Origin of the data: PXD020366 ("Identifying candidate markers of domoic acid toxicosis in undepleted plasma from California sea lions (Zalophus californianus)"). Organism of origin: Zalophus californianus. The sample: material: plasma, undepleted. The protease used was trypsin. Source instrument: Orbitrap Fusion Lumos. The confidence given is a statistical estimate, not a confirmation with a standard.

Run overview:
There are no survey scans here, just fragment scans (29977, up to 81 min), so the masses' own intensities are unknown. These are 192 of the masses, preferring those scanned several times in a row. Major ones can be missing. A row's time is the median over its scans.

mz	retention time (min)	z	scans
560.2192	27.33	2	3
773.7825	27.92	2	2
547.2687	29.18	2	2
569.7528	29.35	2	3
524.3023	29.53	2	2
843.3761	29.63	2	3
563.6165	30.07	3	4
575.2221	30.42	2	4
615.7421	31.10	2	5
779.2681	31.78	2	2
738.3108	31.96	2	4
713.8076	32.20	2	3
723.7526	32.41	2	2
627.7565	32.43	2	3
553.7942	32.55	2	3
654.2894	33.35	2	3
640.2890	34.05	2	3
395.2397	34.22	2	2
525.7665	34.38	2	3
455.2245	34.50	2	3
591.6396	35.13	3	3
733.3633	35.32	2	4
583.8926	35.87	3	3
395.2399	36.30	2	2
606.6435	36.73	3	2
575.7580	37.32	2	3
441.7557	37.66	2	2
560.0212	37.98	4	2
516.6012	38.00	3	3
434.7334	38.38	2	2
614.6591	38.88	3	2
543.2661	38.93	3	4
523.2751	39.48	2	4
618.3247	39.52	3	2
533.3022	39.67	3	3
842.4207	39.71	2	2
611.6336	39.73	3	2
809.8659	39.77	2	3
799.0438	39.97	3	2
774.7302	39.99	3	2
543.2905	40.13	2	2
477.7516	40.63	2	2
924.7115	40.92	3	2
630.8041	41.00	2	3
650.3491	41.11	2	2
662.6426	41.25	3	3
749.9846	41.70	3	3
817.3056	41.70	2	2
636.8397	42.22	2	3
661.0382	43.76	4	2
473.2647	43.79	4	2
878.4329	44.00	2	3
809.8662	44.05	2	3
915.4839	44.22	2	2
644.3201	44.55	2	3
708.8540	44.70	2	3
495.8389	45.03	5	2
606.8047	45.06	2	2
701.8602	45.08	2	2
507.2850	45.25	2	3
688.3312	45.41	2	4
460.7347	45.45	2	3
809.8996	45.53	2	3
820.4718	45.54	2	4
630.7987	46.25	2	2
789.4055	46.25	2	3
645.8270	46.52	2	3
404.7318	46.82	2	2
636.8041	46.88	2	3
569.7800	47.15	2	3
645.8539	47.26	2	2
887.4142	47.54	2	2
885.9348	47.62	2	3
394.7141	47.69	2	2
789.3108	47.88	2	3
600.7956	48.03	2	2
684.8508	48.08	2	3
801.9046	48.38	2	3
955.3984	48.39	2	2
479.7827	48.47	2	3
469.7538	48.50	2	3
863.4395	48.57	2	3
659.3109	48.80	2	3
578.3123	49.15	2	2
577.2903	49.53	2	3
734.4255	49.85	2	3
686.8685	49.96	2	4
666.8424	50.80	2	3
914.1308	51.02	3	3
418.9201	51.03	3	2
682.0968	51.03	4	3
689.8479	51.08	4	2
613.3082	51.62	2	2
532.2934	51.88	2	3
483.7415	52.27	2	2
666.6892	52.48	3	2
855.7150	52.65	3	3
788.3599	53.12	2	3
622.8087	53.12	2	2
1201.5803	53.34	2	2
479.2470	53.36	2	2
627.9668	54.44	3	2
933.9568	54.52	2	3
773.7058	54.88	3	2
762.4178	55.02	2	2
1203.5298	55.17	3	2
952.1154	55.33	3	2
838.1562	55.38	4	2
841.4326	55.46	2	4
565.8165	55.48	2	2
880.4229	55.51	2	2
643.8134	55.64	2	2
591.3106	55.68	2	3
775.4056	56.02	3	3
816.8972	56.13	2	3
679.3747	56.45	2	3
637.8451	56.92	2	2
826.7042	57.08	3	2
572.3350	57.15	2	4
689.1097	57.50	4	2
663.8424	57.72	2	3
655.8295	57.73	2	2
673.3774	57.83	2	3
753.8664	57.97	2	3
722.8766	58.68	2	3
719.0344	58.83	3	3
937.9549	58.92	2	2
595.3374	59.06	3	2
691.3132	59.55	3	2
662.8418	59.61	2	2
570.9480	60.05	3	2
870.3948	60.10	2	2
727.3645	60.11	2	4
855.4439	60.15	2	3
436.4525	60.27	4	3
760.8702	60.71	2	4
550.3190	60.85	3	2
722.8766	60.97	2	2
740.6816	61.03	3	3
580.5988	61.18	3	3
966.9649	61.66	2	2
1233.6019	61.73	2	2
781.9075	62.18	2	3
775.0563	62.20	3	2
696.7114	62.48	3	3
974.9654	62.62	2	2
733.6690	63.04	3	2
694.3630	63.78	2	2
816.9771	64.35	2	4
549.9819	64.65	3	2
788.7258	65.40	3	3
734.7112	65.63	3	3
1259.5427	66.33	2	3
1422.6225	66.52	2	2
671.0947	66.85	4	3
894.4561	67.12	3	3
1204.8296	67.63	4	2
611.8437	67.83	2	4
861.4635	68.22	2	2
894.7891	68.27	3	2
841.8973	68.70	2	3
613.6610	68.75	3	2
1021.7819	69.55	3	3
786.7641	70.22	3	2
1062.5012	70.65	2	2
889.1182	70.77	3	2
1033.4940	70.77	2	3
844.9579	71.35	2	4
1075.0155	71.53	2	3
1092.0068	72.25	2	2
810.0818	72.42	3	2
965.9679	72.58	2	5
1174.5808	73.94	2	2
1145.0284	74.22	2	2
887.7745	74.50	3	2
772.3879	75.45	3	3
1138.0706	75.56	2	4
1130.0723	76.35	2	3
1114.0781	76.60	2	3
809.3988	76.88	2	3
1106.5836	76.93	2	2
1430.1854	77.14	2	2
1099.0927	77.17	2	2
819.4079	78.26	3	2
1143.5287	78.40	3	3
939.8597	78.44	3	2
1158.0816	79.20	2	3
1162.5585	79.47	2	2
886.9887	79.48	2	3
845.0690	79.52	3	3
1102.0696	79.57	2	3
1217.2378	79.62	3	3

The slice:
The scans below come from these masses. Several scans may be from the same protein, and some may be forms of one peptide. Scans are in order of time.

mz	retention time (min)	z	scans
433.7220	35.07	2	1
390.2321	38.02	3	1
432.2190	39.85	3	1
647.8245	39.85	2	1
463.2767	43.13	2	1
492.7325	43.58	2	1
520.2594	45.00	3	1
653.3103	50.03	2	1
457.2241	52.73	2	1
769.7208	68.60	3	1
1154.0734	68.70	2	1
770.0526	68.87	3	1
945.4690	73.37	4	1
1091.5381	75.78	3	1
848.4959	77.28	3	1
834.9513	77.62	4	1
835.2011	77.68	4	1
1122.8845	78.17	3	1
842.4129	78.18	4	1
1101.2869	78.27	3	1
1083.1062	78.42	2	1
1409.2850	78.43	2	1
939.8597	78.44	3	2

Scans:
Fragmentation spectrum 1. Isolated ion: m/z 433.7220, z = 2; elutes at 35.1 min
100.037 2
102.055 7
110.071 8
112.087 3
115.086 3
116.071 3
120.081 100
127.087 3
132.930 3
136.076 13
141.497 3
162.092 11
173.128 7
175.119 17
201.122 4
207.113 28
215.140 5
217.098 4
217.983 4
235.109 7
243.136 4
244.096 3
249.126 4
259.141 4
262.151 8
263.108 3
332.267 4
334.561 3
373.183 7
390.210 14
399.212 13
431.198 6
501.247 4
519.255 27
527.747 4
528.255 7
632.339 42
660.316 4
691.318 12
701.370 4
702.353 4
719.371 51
Fragment matches:
175.119 y1 +R
390.210 y3 +NT
519.255 y4 +E
632.339 y5 +L
719.371 y6 +S
235.109 b2 +FS
259.141 y2-17
373.183 y3-17
501.247 y4-18
217.098 b2-18
207.113 a2
173.128 internal SL-28
201.122 internal SL
215.140 internal LE-28
243.136 internal LE
244.096 internal EN
102.055 Imm-E
112.087 Imm-R-17
120.081 Imm-F
Ranking:
1) FSLENTR (very high)

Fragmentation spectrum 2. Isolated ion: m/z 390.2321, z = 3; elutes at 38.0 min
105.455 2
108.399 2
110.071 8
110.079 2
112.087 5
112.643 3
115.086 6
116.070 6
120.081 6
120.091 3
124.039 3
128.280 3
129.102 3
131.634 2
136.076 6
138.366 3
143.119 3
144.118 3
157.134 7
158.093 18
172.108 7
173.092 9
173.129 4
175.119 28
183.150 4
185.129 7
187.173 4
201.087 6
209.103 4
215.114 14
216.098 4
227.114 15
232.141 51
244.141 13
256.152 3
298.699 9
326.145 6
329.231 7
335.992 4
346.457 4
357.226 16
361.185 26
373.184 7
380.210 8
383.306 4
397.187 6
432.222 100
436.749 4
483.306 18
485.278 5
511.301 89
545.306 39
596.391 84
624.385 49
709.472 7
Fragment matches:
175.119 y1 +R
232.141 y2 +G
361.185 y3 +E
432.222 y4 +A
545.306 y5 +I
244.141 b2 +SR
357.226 b3 +L
511.301 b5 +PG
256.152 b5^2+
624.385 b6 +I
158.093 y1-17
215.114 y2-17
227.114 b2-17
329.231 a3
483.306 a5
596.391 a6
157.134 internal IA-28
173.092 internal AE-28
185.129 internal IA
201.087 internal AE
112.087 Imm-R-17
Ranking:
1) SRLPGIIAEGR (very high)

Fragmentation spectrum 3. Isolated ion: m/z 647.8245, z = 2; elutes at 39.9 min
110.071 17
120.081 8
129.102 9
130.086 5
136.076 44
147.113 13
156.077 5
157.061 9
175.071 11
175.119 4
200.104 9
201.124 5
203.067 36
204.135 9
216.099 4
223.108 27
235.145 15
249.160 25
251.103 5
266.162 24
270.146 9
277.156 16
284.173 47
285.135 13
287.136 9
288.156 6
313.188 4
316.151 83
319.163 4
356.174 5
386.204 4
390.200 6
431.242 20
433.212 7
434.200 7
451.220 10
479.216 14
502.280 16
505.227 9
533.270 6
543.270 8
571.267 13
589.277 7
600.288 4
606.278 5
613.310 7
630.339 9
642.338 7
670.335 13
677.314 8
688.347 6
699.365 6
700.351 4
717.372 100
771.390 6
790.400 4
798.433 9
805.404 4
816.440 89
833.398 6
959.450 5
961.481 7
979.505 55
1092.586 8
Fragment matches:
147.113 y1 +K
284.173 y2 +H
431.242 y3 +F
502.280 y4 +A
630.339 y5 +Q
717.372 y6 +S
816.440 y7 +V
979.505 y8 +Y
1092.586 y9 +L
203.067 b2 +SD
316.151 b3 +L
479.216 b4 +Y
129.102 y1-18
130.086 y1-17
266.162 y2-18
613.310 y5-17
699.365 y6-18
700.351 y6-17
798.433 y7-18
175.071 a2
288.156 a3
451.220 a4
200.104 internal QA
216.099 internal SQ
249.160 internal LY-28
277.156 internal LY
285.135 internal FH
287.136 internal SQA
356.174 internal AFH
386.204 internal VSQA
110.071 Imm-H
120.081 Imm-F
136.076 Imm-Y
Ranking:
1) SDLYVSQAFHK (very high)

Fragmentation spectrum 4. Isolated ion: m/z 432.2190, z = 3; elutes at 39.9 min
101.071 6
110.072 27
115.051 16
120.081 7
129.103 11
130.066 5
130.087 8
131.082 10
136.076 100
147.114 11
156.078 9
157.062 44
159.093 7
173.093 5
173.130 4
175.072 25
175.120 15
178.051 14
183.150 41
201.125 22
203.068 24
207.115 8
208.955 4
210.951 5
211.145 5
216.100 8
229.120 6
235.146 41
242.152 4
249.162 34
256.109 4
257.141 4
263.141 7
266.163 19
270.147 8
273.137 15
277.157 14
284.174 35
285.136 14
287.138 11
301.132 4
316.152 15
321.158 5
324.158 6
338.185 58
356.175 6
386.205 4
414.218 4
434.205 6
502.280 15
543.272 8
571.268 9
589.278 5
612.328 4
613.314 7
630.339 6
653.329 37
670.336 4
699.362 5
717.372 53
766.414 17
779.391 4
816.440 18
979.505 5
Same neutral mass as scan 3, at another charge and at about the same time. Recurring here: scan 3's b3, y1, y2, y4, y5, y6, y7 and y8.
Fragment matches:
147.114 y1 +K
284.174 y2 +H
502.280 y4 +AF
630.339 y5 +Q
717.372 y6 +S
816.440 y7 +V
979.505 y8 +Y
203.068 b2 +SD
316.152 b3 +L
129.103 y1-18
130.087 y1-17
266.163 y2-18
414.218 y3-17
613.314 y5-17
699.362 y6-18
175.072 a2
287.138 internal SQA
356.175 internal AFH
386.205 internal VSQA
434.205 internal SQAF
101.071 Imm-Q
110.072 Imm-H
120.081 Imm-F
136.076 Imm-Y
Ranking:
1) SDLYVSQAFHK (very high)

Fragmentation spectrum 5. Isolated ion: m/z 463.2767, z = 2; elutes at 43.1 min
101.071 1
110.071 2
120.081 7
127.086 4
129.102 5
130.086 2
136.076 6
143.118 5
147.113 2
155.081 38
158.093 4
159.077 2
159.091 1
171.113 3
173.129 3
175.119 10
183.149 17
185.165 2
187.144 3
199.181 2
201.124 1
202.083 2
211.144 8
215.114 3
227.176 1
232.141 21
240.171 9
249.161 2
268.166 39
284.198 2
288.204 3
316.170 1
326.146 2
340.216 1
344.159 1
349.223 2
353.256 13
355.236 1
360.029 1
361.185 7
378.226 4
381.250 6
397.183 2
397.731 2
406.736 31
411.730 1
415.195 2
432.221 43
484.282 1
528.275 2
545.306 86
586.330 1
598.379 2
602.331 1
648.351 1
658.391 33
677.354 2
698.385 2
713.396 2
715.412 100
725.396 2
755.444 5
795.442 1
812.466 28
Compared with scan 2, the neutral mass is about 243.14 Da lighter. Recurring here: scan 2's y1, y2, y3, y4 and y5. Shifted by that mass: that scan's b5 to 268.166 (b3 here), b6 to 381.250 (b4 here).
Fragment matches:
175.119 y1 +R
232.141 y2 +G
361.185 y3 +E
432.221 y4 +A
545.306 y5 +I
658.391 y6 +I
715.412 y7 +G
812.466 y8 +P
406.736 y8^2+
211.144 b2 +LP
268.166 b3 +G
381.250 b4 +I
158.093 y1-17
215.114 y2-17
344.159 y3-17
415.195 y4-17
528.275 y5-17
698.385 y7-17
795.442 y8-17
397.731 y8-18^2+
183.149 a2
240.171 a3
353.256 a4
127.086 internal PG-28
143.118 internal GI-28
155.081 internal PG
171.113 internal GI
199.181 internal II-28
227.176 internal II
284.198 internal GII
355.236 internal GIIA
Ranking:
1) LPGIIAEGR (very high)

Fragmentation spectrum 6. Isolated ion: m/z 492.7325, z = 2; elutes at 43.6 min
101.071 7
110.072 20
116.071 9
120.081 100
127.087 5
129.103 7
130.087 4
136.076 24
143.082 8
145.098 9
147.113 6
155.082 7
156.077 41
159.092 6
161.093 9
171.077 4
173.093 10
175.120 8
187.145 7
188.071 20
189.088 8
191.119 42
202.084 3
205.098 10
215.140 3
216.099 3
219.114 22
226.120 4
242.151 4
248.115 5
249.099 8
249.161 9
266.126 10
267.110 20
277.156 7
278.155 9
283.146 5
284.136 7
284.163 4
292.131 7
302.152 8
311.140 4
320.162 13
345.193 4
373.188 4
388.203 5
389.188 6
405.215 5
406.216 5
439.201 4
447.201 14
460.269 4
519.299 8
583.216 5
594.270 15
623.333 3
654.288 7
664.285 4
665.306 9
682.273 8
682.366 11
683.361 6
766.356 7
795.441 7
Fragment matches:
156.077 y1 +H
284.136 y2 +Q
447.201 y3 +Y
594.270 y4 +F
665.306 y5 +A
766.356 y6 +T
219.114 b2 +FA
320.162 b3 +T
266.126 y2-18
267.110 y2-17
302.152 b3-18
373.188 b4-18
191.119 a2
145.098 internal AT-28
155.082 internal AT-18
173.093 internal AT
283.146 internal FY-28
292.131 internal YQ
311.140 internal FY
439.201 internal FYQ
101.071 Imm-Q
110.072 Imm-H
120.081 Imm-F
136.076 Imm-Y
Ranking:
1) FATAFYQH (very high)

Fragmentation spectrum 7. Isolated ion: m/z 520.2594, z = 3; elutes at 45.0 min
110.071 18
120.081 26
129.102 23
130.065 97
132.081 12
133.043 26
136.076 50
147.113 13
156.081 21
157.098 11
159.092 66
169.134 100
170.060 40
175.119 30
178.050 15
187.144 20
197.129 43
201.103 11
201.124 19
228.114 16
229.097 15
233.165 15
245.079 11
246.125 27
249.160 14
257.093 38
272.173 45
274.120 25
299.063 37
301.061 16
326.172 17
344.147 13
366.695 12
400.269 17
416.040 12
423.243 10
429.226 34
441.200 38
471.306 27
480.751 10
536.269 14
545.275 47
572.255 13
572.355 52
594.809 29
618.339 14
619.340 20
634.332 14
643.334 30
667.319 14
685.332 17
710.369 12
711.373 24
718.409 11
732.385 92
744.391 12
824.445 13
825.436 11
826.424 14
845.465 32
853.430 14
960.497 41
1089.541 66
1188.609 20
Fragment matches:
175.119 y1 +R
272.173 y2 +P
400.269 y3 +K
471.306 y4 +A
572.355 y5 +T
732.385 y6 +C[Carbamidomethyl]
366.695 y6^2+
845.465 y7 +I
960.497 y8 +D
480.751 y8^2+
1089.541 y9 +E
545.275 y9^2+
1188.609 y10 +V
594.809 y10^2+
643.334 y11^2+ +P
429.226 y11^3+
274.120 b2 +WS
536.269 y9-18^2+
634.332 y11-18^2+
246.125 a2
169.134 internal PV-28
197.129 internal PV
245.079 internal ED
326.172 internal PVE
344.147 internal VED
441.200 internal PVED
133.043 Imm-C(cam)
159.092 Imm-W
Ranking:
1) WSPVEDIC[Carbamidomethyl]TAKPR (very high)

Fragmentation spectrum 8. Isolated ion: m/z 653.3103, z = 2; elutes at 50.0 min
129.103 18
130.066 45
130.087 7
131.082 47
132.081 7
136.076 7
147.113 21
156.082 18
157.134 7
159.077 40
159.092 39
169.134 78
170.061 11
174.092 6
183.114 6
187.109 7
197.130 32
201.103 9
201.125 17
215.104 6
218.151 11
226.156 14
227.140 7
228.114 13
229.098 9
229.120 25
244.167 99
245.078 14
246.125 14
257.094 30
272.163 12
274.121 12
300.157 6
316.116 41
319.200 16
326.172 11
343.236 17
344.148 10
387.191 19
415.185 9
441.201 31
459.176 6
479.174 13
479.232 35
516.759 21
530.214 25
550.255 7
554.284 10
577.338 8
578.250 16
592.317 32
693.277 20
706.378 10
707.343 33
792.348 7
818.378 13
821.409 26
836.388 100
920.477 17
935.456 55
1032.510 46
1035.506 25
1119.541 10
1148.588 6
Relative to scan 7, this peptide measures about 253.15 Da lighter. Recurring here: that scan's b2. Moved by the same mass: scan 7's y3 to 147.113 (y1 here), y4 to 218.151 (y2 here), y5 to 319.200 (y3 here), y6 to 479.232 (y4 here), y7 to 592.317 (y5 here).
Fragment matches:
147.113 y1 +K
218.151 y2 +A
319.200 y3 +T
479.232 y4 +C[Carbamidomethyl]
592.317 y5 +I
707.343 y6 +D
836.388 y7 +E
935.456 y8 +V
1032.510 y9 +P
516.759 y9^2+
1119.541 y10 +S
274.121 b2 +WS
129.103 y1-18
130.087 y1-17
201.125 y2-17
818.378 y7-18
246.125 a2
326.172 internal PVE
344.148 internal VED
441.201 internal PVED
554.284 internal PVEDI
159.092 Imm-W
Ranking:
1) WSPVEDIC[Carbamidomethyl]TAK (very high)

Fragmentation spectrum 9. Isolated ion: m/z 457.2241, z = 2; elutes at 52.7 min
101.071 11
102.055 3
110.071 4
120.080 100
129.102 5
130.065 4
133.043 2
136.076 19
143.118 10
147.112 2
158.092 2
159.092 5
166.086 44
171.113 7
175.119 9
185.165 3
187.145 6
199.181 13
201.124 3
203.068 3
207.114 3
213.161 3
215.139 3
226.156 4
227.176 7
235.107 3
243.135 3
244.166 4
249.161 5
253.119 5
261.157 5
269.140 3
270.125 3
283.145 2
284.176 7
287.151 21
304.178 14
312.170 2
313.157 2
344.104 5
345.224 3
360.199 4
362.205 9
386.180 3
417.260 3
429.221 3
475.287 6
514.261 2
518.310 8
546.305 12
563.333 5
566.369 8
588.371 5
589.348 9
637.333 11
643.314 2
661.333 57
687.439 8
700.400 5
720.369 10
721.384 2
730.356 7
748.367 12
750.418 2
Fragment matches:
166.086 y1 +F
253.119 y2 +S
304.178 b2 +FR
417.260 b3 +I
546.305 b4 +E
661.333 b5 +D
748.367 b6 +S
235.107 y2-18
287.151 b2-17
643.314 b5-18
730.356 b6-18
518.310 a4
720.369 a6
203.068 internal DS
215.139 internal IE-28
243.135 internal IE
514.261 internal RIED
102.055 Imm-E
120.080 Imm-F
Ranking:
1) FRIEDSF (high)

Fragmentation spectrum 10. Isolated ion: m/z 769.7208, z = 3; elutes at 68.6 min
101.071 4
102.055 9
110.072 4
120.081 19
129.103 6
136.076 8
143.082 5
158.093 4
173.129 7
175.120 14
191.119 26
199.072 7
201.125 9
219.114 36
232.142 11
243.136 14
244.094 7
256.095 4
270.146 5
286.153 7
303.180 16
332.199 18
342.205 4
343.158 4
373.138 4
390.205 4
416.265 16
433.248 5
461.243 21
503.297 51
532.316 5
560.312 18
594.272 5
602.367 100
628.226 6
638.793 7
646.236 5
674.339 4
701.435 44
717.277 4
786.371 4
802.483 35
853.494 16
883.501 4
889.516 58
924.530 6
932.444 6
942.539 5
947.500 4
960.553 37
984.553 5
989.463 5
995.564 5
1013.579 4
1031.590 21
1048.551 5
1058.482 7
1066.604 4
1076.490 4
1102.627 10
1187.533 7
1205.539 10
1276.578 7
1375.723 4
Fragment matches:
175.120 y1 +R
232.142 y2 +G
303.180 y3 +A
416.265 y4 +I
503.297 y5 +S
602.367 y6 +V
701.435 y7 +V
802.483 y8 +T
889.516 y9 +S
960.553 y10 +A
1031.590 y11 +A
1102.627 y12 +A
1375.723 y15 +GSE
219.114 b2 +AF
332.199 b3 +L
461.243 b4 +E
560.312 b5 +V
932.444 b8 +NEE
989.463 b9 +G
1076.490 b10 +S
1205.539 b11 +E
1276.578 b12 +A
158.093 y1-17
286.153 y3-17
942.539 y10-18
1013.579 y11-18
786.371 b7-17
1058.482 b10-18
1187.533 b11-18
191.119 a2
433.248 a4
532.316 a5
143.082 internal AA
173.129 internal TV-28
201.125 internal TV
243.136 internal LE
244.094 internal NE
342.205 internal LEV
373.138 internal NEE
390.205 internal FLE
102.055 Imm-E
120.081 Imm-F
Ranking:
1) AFLEVNEEGSEAAASTVVSIAGR (very high)

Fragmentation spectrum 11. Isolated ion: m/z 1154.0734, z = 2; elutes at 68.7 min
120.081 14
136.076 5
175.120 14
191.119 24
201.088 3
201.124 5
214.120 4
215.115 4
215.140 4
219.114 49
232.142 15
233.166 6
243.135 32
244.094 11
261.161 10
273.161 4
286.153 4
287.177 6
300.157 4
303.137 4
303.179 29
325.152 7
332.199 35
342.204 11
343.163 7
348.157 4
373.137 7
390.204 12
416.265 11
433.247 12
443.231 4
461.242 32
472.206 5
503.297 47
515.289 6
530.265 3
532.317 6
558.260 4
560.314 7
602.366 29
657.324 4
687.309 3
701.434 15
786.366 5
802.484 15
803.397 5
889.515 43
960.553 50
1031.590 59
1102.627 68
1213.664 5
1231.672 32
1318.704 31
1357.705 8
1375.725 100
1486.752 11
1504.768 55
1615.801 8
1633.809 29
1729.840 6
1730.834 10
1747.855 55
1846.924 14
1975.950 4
The same neutral mass as scan 10, in a different charge state and at about the same time. Recurring here: scan 10's y6, y7, y8, y9, y10, y11, y12 and y15.
Fragment matches:
175.120 y1 +R
232.142 y2 +G
303.179 y3 +A
416.265 y4 +I
503.297 y5 +S
602.366 y6 +V
701.434 y7 +V
802.484 y8 +T
889.515 y9 +S
960.553 y10 +A
1031.590 y11 +A
1102.627 y12 +A
1231.672 y13 +E
1318.704 y14 +S
1375.725 y15 +G
1504.768 y16 +E
1633.809 y17 +E
1747.855 y18 +N
1846.924 y19 +V
219.114 b2 +AF
332.199 b3 +L
461.242 b4 +E
560.314 b5 +V
803.397 b7 +NE
215.115 y2-17
286.153 y3-17
1213.664 y13-18
1357.705 y15-18
1486.752 y16-18
1615.801 y17-18
1729.840 y18-18
1730.834 y18-17
443.231 b4-18
657.324 b6-17
786.366 b7-17
191.119 a2
433.247 a4
532.317 a5
201.088 internal EA
201.124 internal TV
214.120 internal VN
215.140 internal LE-28
233.166 internal FL-28
243.135 internal LE
244.094 internal NE
261.161 internal FL
325.152 internal EVN-18
342.204 internal LEV
343.163 internal EVN
373.137 internal NEE
390.204 internal FLE
472.206 internal EVNE
120.081 Imm-F
Ranking:
1) AFLEVNEEGSEAAASTVVSIAGR (very high)

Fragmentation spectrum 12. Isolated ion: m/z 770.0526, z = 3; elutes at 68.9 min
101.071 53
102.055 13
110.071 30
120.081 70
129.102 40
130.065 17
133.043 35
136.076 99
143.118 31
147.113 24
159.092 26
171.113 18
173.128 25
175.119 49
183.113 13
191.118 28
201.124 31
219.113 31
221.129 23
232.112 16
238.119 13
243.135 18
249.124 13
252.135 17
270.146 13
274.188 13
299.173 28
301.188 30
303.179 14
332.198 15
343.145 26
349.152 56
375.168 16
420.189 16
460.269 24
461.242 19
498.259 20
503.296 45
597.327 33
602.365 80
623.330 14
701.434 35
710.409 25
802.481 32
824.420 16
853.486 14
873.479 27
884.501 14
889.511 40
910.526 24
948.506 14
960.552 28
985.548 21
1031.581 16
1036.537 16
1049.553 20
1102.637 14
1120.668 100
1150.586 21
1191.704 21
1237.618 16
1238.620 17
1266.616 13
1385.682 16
Fragment matches:
175.119 y1 +R
303.179 y3 +AG
503.296 y5 +SI
602.365 y6 +V
701.434 y7 +V
802.481 y8 +T
889.511 y9 +S
960.552 y10 +A
1031.581 y11 +A
1102.637 y12 +A
219.113 b2 +AF
332.198 b3 +L
461.242 b4 +E
191.118 a2
102.055 Imm-E
120.081 Imm-F
Ranking:
1) AFLEVNEEGSEAAASTVVSIAGR with an M+1 precursor (high)
2) AFLEVN[Deamidated]EEGSEAAASTVVSIAGR (very low)
The extra dalton could be deamidation or an isotope peak.

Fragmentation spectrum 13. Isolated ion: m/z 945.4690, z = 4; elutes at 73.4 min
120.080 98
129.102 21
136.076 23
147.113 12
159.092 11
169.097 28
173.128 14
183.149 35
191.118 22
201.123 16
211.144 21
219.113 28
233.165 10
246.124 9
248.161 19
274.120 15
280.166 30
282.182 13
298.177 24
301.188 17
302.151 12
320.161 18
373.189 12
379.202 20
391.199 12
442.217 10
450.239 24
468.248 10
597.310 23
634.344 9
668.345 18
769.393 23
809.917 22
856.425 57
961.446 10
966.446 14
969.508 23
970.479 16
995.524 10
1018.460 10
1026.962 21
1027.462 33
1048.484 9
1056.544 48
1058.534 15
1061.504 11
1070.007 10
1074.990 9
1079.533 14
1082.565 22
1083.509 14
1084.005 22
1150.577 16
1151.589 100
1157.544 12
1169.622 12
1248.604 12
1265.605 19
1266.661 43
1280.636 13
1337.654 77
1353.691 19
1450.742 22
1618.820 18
Fragment matches:
147.113 y1 +K
248.161 y2 +T
379.202 y3 +M
450.239 y4 +A
597.310 y5 +F
668.345 y6 +A
769.393 y7 +T
856.425 y8 +S
969.508 y9 +I
1056.544 y10 +S
1169.622 y11 +L
219.113 b2 +FA
320.161 b3 +T
391.199 b4 +A
966.446 b8
1079.533 b9 +L
1150.577 b10 +A
1265.605 b11 +D
1026.962 b18^2+
1083.509 b19^2+ +I
129.102 y1-18
302.151 b3-18
373.189 b4-18
1074.990 b19-17^2+
191.118 a2
173.128 internal LS-28
183.149 internal PL-28
201.123 internal LS
211.144 internal PL
280.166 internal LSP-18
298.177 internal LSP
120.080 Imm-F
136.076 Imm-Y
1027.462 b18^2+ isotope
1084.005 b19^2+ isotope
Ranking:
1) FATAFYQHLADSKNDNDNIFLSPLSISTAFAMTK (very high)

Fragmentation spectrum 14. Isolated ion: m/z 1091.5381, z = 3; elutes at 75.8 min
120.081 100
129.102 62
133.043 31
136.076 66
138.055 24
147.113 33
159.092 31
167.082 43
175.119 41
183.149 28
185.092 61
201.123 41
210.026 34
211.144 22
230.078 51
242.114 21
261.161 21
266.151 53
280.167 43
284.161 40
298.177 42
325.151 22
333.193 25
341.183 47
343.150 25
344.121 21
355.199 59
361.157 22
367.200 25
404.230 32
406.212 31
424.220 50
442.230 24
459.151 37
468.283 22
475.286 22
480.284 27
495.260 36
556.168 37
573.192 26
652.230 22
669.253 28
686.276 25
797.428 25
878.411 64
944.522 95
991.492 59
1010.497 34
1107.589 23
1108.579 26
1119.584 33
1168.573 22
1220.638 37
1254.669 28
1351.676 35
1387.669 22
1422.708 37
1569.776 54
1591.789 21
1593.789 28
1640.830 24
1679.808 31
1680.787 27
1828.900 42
Fragment matches:
147.113 y1 +K
475.286 y4 +NTL
878.411 y8
991.492 y9 +L
1119.584 y10 +K
1220.638 y11 +T
1351.676 y12 +M
1422.708 y13 +A
1569.776 y14 +F
1640.830 y15 +A
1828.900 y17 +ST
230.078 b2 +ND
344.121 b3 +N
459.151 b4 +D
573.192 b5 +N
686.276 b6 +I
129.102 y1-18
556.168 b5-17
669.253 b6-17
280.167 internal LSP-18
298.177 internal LSP
120.081 Imm-F
133.043 Imm-C(cam)
Ranking:
1) NDNDNIFLSPLSISTAFAMTKLGAC[Carbamidomethyl]DNTLK with an M+1 precursor (very high)

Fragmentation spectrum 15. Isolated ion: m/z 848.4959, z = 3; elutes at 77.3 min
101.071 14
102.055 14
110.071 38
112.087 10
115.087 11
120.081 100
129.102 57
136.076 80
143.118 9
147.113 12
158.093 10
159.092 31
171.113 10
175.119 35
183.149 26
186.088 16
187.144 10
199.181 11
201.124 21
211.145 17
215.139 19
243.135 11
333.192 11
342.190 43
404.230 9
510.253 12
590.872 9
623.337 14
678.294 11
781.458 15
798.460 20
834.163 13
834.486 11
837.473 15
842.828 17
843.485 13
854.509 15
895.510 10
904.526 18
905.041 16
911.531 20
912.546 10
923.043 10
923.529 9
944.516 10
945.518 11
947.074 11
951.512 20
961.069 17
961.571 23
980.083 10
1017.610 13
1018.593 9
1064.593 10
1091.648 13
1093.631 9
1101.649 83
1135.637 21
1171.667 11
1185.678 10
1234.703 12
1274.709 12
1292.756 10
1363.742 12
Fragment matches:
175.119 y1 +R
510.253 y4 +FMG
623.337 y5 +I
837.473 y7 +TI
951.512 y8 +N
1064.593 y9 +L
1135.637 y10 +A
1234.703 y11 +V
1363.742 y12 +E
923.043 y16^2+
1101.649 y19^2+ +PFL
186.088 b2 +AN
342.190 b3 +R
798.460 b7
590.872 b10^2+ +LIR
904.526 b16^2+
961.069 b17^2+ +I
1017.610 b18^2+ +I
1292.756 b11-17
158.093 a2
842.828 precursor-17^3+
143.118 internal VA-28
171.113 internal VA
187.144 internal TI-28
215.139 internal TI
102.055 Imm-E
112.087 Imm-R-17
120.081 Imm-F
961.571 b17^2+ isotope
Ranking:
1) ANRPFLVLIREVALNTIIFMGR (very high)

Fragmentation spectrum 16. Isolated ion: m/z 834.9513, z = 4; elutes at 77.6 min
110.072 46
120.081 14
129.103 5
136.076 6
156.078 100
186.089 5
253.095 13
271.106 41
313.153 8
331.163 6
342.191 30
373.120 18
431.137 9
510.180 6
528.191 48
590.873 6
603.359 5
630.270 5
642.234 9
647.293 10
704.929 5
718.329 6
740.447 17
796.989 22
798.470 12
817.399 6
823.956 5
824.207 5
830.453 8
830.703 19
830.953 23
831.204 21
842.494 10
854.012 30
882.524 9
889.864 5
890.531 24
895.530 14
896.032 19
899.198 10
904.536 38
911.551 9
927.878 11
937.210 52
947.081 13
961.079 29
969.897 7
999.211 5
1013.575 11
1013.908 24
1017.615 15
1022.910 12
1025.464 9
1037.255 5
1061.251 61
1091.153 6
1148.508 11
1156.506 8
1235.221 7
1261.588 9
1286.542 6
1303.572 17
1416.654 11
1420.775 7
Against scan 15, the neutral mass is about 793.31 Da heavier. The peaks in common include scan 15's b2, b3, b7, b10^2+, b16^2+, b17^2+ and b18^2+. Moved by the same mass: that scan's y4 to 1303.572 (y11 here), y5 to 1416.654 (y12 here).
Fragment matches:
156.078 y1 +H
271.106 y2 +D
431.137 y3 +C[Carbamidomethyl]
528.191 y4 +P
642.234 y5 +N
1025.464 y9
1156.506 y10 +M
1303.572 y11 +F
1416.654 y12 +I
999.211 y26^3+
186.089 b2 +AN
342.191 b3 +R
798.470 b7
911.551 b8 +L
590.873 b10^2+ +IR
704.929 b12^2+ +EV
740.447 b13^2+ +A
796.989 b14^2+ +L
854.012 b15^2+ +N
904.536 b16^2+ +T
603.359 b16^3+
961.079 b17^2+ +I
1017.615 b18^2+ +I
1091.153 b19^2+ +F
842.494 b22^3+ +MGR
899.198 b24^3+ +VA
937.210 b25^3+ +N
1022.910 b27^3+ +PC[Carbamidomethyl]
1061.251 b28^3+ +D
253.095 y2-18
510.180 y4-18
1286.542 y11-17
895.530 b16-18^2+
830.453 precursor-18^4+
830.703 precursor-17^4+
373.120 internal PC[Carbamidomethyl]D
110.072 Imm-H
120.081 Imm-F
830.953 precursor-17^4+ isotope
831.204 precursor-17^4+ 2nd isotope
896.032 b16-18^2+ isotope
Ranking:
1) ANRPFLVLIREVALNTIIFMGRVANPC[Carbamidomethyl]DH (very high)

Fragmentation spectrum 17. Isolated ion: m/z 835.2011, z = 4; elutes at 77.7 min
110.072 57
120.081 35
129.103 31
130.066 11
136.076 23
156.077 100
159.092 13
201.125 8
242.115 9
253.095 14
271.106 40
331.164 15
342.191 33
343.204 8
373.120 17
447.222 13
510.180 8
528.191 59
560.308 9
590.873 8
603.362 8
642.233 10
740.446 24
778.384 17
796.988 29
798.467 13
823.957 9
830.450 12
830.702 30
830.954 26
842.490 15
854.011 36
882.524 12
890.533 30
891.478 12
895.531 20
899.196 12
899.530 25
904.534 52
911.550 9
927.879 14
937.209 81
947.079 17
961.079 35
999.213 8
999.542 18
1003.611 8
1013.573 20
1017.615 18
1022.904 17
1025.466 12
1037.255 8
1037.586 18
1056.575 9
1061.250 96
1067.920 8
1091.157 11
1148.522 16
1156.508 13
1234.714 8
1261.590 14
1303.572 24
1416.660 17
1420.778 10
Fragment matches:
156.077 y1 +H
271.106 y2 +D
528.191 y4 +PC[Carbamidomethyl]
642.233 y5 +N
1025.466 y9
1156.508 y10 +M
1303.572 y11 +F
1416.660 y12 +I
999.213 y26^3+
342.191 b3 +ANR
798.467 b7
911.550 b8 +L
590.873 b10^2+ +IR
740.446 b13^2+ +EVA
796.988 b14^2+ +L
854.011 b15^2+ +N
904.534 b16^2+ +T
603.362 b16^3+
961.079 b17^2+ +I
1017.615 b18^2+ +I
1091.157 b19^2+ +F
842.490 b22^3+ +MGR
899.196 b24^3+ +VA
937.209 b25^3+ +N
1022.904 b27^3+ +PC[Carbamidomethyl]
1061.250 b28^3+ +D
253.095 y2-18
510.180 y4-18
895.531 b16-18^2+
830.450 precursor-18^4+
830.702 precursor-17^4+
373.120 internal PC[Carbamidomethyl]D
110.072 Imm-H
120.081 Imm-F
830.954 precursor-17^4+ isotope
899.530 b24^3+ isotope
999.542 y26^3+ isotope
Ranking:
1) ANRPFLVLIREVALNTIIFMGRVANPC[Carbamidomethyl]DH with an M+1 precursor (very high)

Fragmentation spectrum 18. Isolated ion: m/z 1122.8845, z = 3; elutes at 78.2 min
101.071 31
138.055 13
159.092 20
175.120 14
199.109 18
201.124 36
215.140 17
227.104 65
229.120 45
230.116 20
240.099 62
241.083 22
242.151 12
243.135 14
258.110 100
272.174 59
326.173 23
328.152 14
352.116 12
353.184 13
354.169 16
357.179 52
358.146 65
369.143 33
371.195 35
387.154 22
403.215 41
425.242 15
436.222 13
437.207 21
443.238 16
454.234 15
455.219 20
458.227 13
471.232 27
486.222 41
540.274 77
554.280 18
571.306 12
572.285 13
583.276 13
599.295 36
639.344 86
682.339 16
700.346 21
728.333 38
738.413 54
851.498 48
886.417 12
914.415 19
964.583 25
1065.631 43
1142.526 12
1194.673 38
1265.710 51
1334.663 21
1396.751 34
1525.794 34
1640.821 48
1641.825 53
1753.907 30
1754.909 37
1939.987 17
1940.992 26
Fragment matches:
175.120 y1 +R
272.174 y2 +P
403.215 y3 +M
540.274 y4 +H
639.344 y5 +V
738.413 y6 +V
851.498 y7 +L
964.583 y8 +L
1065.631 y9 +T
1194.673 y10 +E
1265.710 y11 +A
1396.751 y12 +M
1525.794 y13 +E
1640.821 y14 +D
1753.907 y15 +L
1939.987 y16 +W
229.120 b2 +VE
357.179 b3 +Q
486.222 b4 +E
682.339 b6-18
201.124 a2
458.227 a4
199.109 internal TP
215.140 internal LT
227.104 internal PE
230.116 internal EQ-28
240.099 internal EQ-18
242.151 internal LQ
243.135 internal EL
258.110 internal EQ
328.152 internal TPE
353.184 internal QEL-18
358.146 internal PEM
369.143 internal EQE-18
371.195 internal QEL
387.154 internal EQE
471.232 internal PEML
728.333 internal PEMLQE
101.071 Imm-Q
159.092 Imm-W
1641.825 y14 isotope
1754.909 y15 isotope
1940.992 y16 isotope
Ranking:
1) VEQELTPEMLQEWLDEMAETLLVVHMPR (very high)

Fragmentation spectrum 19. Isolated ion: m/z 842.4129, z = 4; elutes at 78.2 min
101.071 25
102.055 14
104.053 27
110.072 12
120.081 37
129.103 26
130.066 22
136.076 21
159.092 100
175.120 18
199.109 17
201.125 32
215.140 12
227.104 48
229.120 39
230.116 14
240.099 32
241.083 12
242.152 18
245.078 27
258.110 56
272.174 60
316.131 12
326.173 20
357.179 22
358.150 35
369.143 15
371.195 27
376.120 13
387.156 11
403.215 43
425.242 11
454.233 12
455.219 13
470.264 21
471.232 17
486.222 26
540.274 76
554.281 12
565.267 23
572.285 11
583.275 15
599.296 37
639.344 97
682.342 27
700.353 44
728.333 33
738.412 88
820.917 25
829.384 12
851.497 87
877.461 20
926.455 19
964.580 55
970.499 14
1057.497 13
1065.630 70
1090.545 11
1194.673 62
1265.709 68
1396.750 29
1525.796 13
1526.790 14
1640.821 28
Same neutral mass as scan 18, in a different charge state and at about the same time. Recurring here: scan 18's y7, y8, y9, y10, y11, y12, y13 and y14.
Fragment matches:
175.120 y1 +R
272.174 y2 +P
403.215 y3 +M
540.274 y4 +H
639.344 y5 +V
738.412 y6 +V
851.497 y7 +L
964.580 y8 +L
1065.630 y9 +T
1194.673 y10 +E
1265.709 y11 +A
1396.750 y12 +M
1525.796 y13 +E
1640.821 y14 +D
820.917 y14^2+
877.461 y15^2+ +L
970.499 y16^2+ +W
229.120 b2 +VE
357.179 b3 +Q
486.222 b4 +E
700.353 b6 +LT
926.455 b8 +PE
1057.497 b9 +M
1090.545 y18-17^2+
682.342 b6-18
201.125 a2
199.109 internal TP
215.140 internal LT
227.104 internal PE
230.116 internal EQ-28
240.099 internal EQ-18
242.152 internal LQ
245.078 internal DE
258.110 internal EQ
316.131 internal EW
369.143 internal EQE-18
371.195 internal QEL
376.120 internal DEM
387.156 internal EQE
471.232 internal PEML
728.333 internal PEMLQE
101.071 Imm-Q
102.055 Imm-E
104.053 Imm-M
110.072 Imm-H
159.092 Imm-W
1526.790 y13 isotope
Ranking:
1) VEQELTPEMLQEWLDEMAETLLVVHMPR (very high)

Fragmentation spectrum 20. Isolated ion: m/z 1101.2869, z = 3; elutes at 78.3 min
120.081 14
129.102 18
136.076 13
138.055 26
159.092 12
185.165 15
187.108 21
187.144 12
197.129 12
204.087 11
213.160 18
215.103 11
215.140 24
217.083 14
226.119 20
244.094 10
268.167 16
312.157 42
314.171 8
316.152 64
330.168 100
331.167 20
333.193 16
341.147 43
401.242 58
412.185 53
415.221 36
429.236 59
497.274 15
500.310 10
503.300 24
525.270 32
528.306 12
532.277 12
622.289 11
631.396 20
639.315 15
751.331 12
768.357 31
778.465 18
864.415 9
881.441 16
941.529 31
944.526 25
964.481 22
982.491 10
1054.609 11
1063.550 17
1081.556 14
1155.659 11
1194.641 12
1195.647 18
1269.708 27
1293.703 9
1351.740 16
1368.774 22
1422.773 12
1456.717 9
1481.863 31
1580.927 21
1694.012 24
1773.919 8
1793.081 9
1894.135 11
Fragment matches:
333.193 y2 +WK
503.300 y4 +GL
631.396 y5 +K
778.465 y6 +F
941.529 y7 +Y
1054.609 y8 +I
1155.659 y9 +T
1269.708 y10 +N
1368.774 y11 +V
1481.863 y12 +L
1580.927 y13 +V
1694.012 y14 +L
1793.081 y15 +V
1894.135 y16 +T
215.140 b2 +IT
330.168 b3 +D
429.236 b4 +V
528.306 b5 +V
129.102 y1-18
1351.740 y11-17
197.129 b2-18
312.157 b3-18
187.144 a2
401.242 a4
500.310 a5
185.165 internal VL-28
187.108 internal DV-28
213.160 internal VL
215.103 internal DV
217.083 internal TD
226.119 internal PQ
244.094 internal QD
314.171 internal DVV
316.152 internal TDV
341.147 internal PQD
412.185 internal PQDA
415.221 internal TDVV
525.270 internal TIYF
639.315 internal PQDAIN
120.081 Imm-F
136.076 Imm-Y
159.092 Imm-W
Ranking:
1) ITDVVPQDAINELTVLVLVNTIYFKGLWK (very high)

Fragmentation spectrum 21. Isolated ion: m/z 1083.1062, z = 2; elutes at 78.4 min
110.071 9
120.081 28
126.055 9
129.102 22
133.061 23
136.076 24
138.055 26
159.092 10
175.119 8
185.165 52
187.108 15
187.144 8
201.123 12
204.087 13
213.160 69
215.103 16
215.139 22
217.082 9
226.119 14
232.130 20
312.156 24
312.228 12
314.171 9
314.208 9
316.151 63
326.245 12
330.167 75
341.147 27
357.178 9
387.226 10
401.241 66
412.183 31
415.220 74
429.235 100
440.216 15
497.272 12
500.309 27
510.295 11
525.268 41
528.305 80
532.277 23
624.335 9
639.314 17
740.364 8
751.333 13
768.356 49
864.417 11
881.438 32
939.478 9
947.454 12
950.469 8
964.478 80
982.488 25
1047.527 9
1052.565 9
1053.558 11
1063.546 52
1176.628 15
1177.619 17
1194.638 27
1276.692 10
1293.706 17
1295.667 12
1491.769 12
Relative to scan 20, this peptide measures about 1136.64 Da lighter. Recurring here: that scan's b2, b3, b4 and b5. Shifted by that mass: scan 20's y11 to 232.130 (y2 here).
Fragment matches:
133.061 y1 +N
232.130 y2 +V
215.139 b2 +IT
330.167 b3 +D
429.235 b4 +V
528.305 b5 +V
939.478 b9
1052.565 b10 +I
215.103 y2-17
312.156 b3-18
510.295 b5-18
1491.769 b14-18
187.144 a2
401.241 a4
500.309 a5
312.228 internal VLV
314.171 internal DVV
314.208 internal LTV
316.151 internal TDV
326.245 internal LVL
341.147 internal PQD
357.178 internal INE
412.183 internal PQDA
415.220 internal TDVV
440.216 internal VPQD
525.268 internal PQDAI
639.314 internal PQDAIN
Ranking:
1) ITDVVPQDAINELTVLVLVN (high)

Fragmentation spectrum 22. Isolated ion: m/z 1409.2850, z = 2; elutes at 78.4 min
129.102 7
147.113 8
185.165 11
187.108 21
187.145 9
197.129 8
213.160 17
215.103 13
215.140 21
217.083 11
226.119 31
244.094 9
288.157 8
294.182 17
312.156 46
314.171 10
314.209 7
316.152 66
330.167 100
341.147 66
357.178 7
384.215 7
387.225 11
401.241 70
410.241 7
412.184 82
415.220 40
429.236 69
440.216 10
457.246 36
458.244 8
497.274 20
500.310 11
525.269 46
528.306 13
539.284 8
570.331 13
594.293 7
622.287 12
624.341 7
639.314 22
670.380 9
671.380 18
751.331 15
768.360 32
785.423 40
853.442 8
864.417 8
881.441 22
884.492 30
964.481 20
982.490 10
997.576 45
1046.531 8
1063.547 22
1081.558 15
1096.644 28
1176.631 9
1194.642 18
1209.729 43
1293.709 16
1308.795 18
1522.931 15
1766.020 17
Relative to scan 20, this peptide measures about 484.28 Da lighter. Shared peaks include that scan's b2, b3, b4 and b5. Shifted by that mass: scan 20's y5 to 147.113 (y1 here), y6 to 294.182 (y2 here), y7 to 457.246 (y3 here), y8 to 570.331 (y4 here), y9 to 671.380 (y5 here).
Fragment matches:
147.113 y1 +K
294.182 y2 +F
457.246 y3 +Y
570.331 y4 +I
671.380 y5 +T
785.423 y6 +N
884.492 y7 +V
997.576 y8 +L
1096.644 y9 +V
1209.729 y10 +L
1308.795 y11 +V
1522.931 y13 +LT
1766.020 y15 +NE
215.140 b2 +IT
330.167 b3 +D
429.236 b4 +V
528.306 b5 +V
129.102 y1-18
440.216 y3-17
1293.709 y23-17^2+
197.129 b2-18
312.156 b3-18
187.145 a2
401.241 a4
500.310 a5
185.165 internal VL-28
187.108 internal DV-28
213.160 internal VL
215.103 internal DV
217.083 internal TD
226.119 internal PQ
244.094 internal QD
314.171 internal DVV
314.209 internal LTV
316.152 internal TDV
341.147 internal PQD
357.178 internal INE
412.184 internal PQDA
415.220 internal TDVV
525.269 internal TIYF
639.314 internal PQDAIN
Ranking:
1) ITDVVPQDAINELTVLVLVNTIYFK (very high)

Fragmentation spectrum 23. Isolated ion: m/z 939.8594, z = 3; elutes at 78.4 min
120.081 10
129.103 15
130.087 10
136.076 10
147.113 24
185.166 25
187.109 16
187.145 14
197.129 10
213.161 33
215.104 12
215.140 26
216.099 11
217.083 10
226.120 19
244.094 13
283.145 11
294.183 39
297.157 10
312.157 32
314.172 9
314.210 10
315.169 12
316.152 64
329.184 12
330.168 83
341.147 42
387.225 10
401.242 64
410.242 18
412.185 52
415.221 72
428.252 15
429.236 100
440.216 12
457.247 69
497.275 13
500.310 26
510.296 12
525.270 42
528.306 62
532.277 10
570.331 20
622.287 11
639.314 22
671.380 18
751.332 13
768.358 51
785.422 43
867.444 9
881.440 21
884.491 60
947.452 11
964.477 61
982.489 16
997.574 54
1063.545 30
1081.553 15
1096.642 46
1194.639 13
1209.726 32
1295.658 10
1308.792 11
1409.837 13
Same neutral mass as scan 22, in a different charge state and at about the same time. Shared peaks include that scan's y4, y5, y6, y7, y8, y9, y10 and y11.
Fragment matches:
147.113 y1 +K
294.183 y2 +F
457.247 y3 +Y
570.331 y4 +I
671.380 y5 +T
785.422 y6 +N
884.491 y7 +V
997.574 y8 +L
1096.642 y9 +V
1209.726 y10 +L
1308.792 y11 +V
1409.837 y12 +T
215.140 b2 +IT
330.168 b3 +D
429.236 b4 +V
528.306 b5 +V
1295.658 b12
129.103 y1-18
130.087 y1-17
440.216 y3-17
197.129 b2-18
312.157 b3-18
510.296 b5-18
187.145 a2
401.242 a4
500.310 a5
185.166 internal VL-28
187.109 internal DV-28
213.161 internal VL
215.104 internal DV
216.099 internal NT
217.083 internal TD
226.120 internal PQ
244.094 internal QD
297.157 internal VNT-18
314.172 internal DVV
314.210 internal LTV
315.169 internal VNT
316.152 internal TDV
329.184 internal NTI
341.147 internal PQD
412.185 internal PQDA
415.221 internal TDVV
428.252 internal LVNT
525.270 internal TIYF
639.314 internal PQDAIN
120.081 Imm-F
136.076 Imm-Y
Ranking:
1) ITDVVPQDAINELTVLVLVNTIYFK (very high)

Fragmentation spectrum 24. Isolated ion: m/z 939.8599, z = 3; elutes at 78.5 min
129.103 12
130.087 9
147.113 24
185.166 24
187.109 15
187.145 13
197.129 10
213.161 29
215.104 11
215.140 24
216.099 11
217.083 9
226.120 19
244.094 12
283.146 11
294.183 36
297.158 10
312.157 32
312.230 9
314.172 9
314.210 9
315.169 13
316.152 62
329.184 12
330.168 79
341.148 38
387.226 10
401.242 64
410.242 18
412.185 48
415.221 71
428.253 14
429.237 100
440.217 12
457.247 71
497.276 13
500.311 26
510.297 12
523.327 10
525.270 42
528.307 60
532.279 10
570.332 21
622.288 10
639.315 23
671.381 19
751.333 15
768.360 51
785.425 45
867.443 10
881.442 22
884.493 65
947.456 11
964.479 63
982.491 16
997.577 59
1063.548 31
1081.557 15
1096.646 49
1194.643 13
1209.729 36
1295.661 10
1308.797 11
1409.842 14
The same precursor as scan 23 and at about the same time. Shared peaks include that scan's y5, y6, y7, y8, y9, y10, y11 and y12.
Fragment matches:
147.113 y1 +K
294.183 y2 +F
457.247 y3 +Y
570.332 y4 +I
671.381 y5 +T
785.425 y6 +N
884.493 y7 +V
997.577 y8 +L
1096.646 y9 +V
1209.729 y10 +L
1308.797 y11 +V
1409.842 y12 +T
215.140 b2 +IT
330.168 b3 +D
429.237 b4 +V
528.307 b5 +V
1295.661 b12
129.103 y1-18
130.087 y1-17
440.217 y3-17
197.129 b2-18
312.157 b3-18
510.297 b5-18
187.145 a2
401.242 a4
500.311 a5
185.166 internal VL-28
187.109 internal DV-28
213.161 internal VL
215.104 internal DV
216.099 internal NT
217.083 internal TD
226.120 internal PQ
244.094 internal QD
297.158 internal VNT-18
312.230 internal VLV
314.172 internal DVV
314.210 internal LTV
315.169 internal VNT
316.152 internal TDV
329.184 internal NTI
341.148 internal PQD
412.185 internal PQDA
415.221 internal TDVV
428.253 internal LVNT
525.270 internal TIYF
639.315 internal PQDAIN
Ranking:
1) ITDVVPQDAINELTVLVLVNTIYFK (very high)

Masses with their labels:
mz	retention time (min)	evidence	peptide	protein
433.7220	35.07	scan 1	FSLENTR	SERPINC1
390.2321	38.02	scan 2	SRLPGIIAEGR	SERPINC1
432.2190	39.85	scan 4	SDLYVSQAFHK	SERPINC1
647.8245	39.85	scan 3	SDLYVSQAFHK	SERPINC1
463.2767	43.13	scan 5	LPGIIAEGR	SERPINC1
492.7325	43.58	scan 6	FATAFYQH	SERPINC1
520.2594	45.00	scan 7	WSPVEDIC[Carbamidomethyl]TAKPR	SERPINC1
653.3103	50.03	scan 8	WSPVEDIC[Carbamidomethyl]TAK	SERPINC1
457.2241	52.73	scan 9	FRIEDSF	SERPINC1
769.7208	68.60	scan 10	AFLEVNEEGSEAAASTVVSIAGR	SERPINC1
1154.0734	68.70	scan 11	AFLEVNEEGSEAAASTVVSIAGR	SERPINC1
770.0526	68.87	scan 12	AFLEVNEEGSEAAASTVVSIAGR with an M+1 precursor	SERPINC1
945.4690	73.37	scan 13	FATAFYQHLADSKNDNDNIFLSPLSISTAFAMTK	SERPINC1
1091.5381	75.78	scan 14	NDNDNIFLSPLSISTAFAMTKLGAC[Carbamidomethyl]DNTLK with an M+1 precursor	SERPINC1
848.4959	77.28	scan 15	ANRPFLVLIREVALNTIIFMGR	SERPINC1
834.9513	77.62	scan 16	ANRPFLVLIREVALNTIIFMGRVANPC[Carbamidomethyl]DH	SERPINC1
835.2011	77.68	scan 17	ANRPFLVLIREVALNTIIFMGRVANPC[Carbamidomethyl]DH with an M+1 precursor	SERPINC1
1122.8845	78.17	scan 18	VEQELTPEMLQEWLDEMAETLLVVHMPR	SERPINC1
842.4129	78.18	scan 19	VEQELTPEMLQEWLDEMAETLLVVHMPR	SERPINC1
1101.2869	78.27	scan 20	ITDVVPQDAINELTVLVLVNTIYFKGLWK	SERPINC1
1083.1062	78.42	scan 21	ITDVVPQDAINELTVLVLVN	SERPINC1
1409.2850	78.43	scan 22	ITDVVPQDAINELTVLVLVNTIYFK	SERPINC1
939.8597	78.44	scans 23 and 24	ITDVVPQDAINELTVLVLVNTIYFK	SERPINC1

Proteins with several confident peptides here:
- Scans 1, 2, 3, 4, 5, 6, 7, 8, 9, 10, 11, 12, 13, 14, 15, 16, 17, 18, 19, 20, 21, 22, 23 and 24: 17 peptides of Antithrombin-III (SERPINC1, A0A6J2EUB4). These scans cover residues 34-46, 91-133, 231-259, 262-268, 328-362, 382-426 and 437-465 of its 465 residues.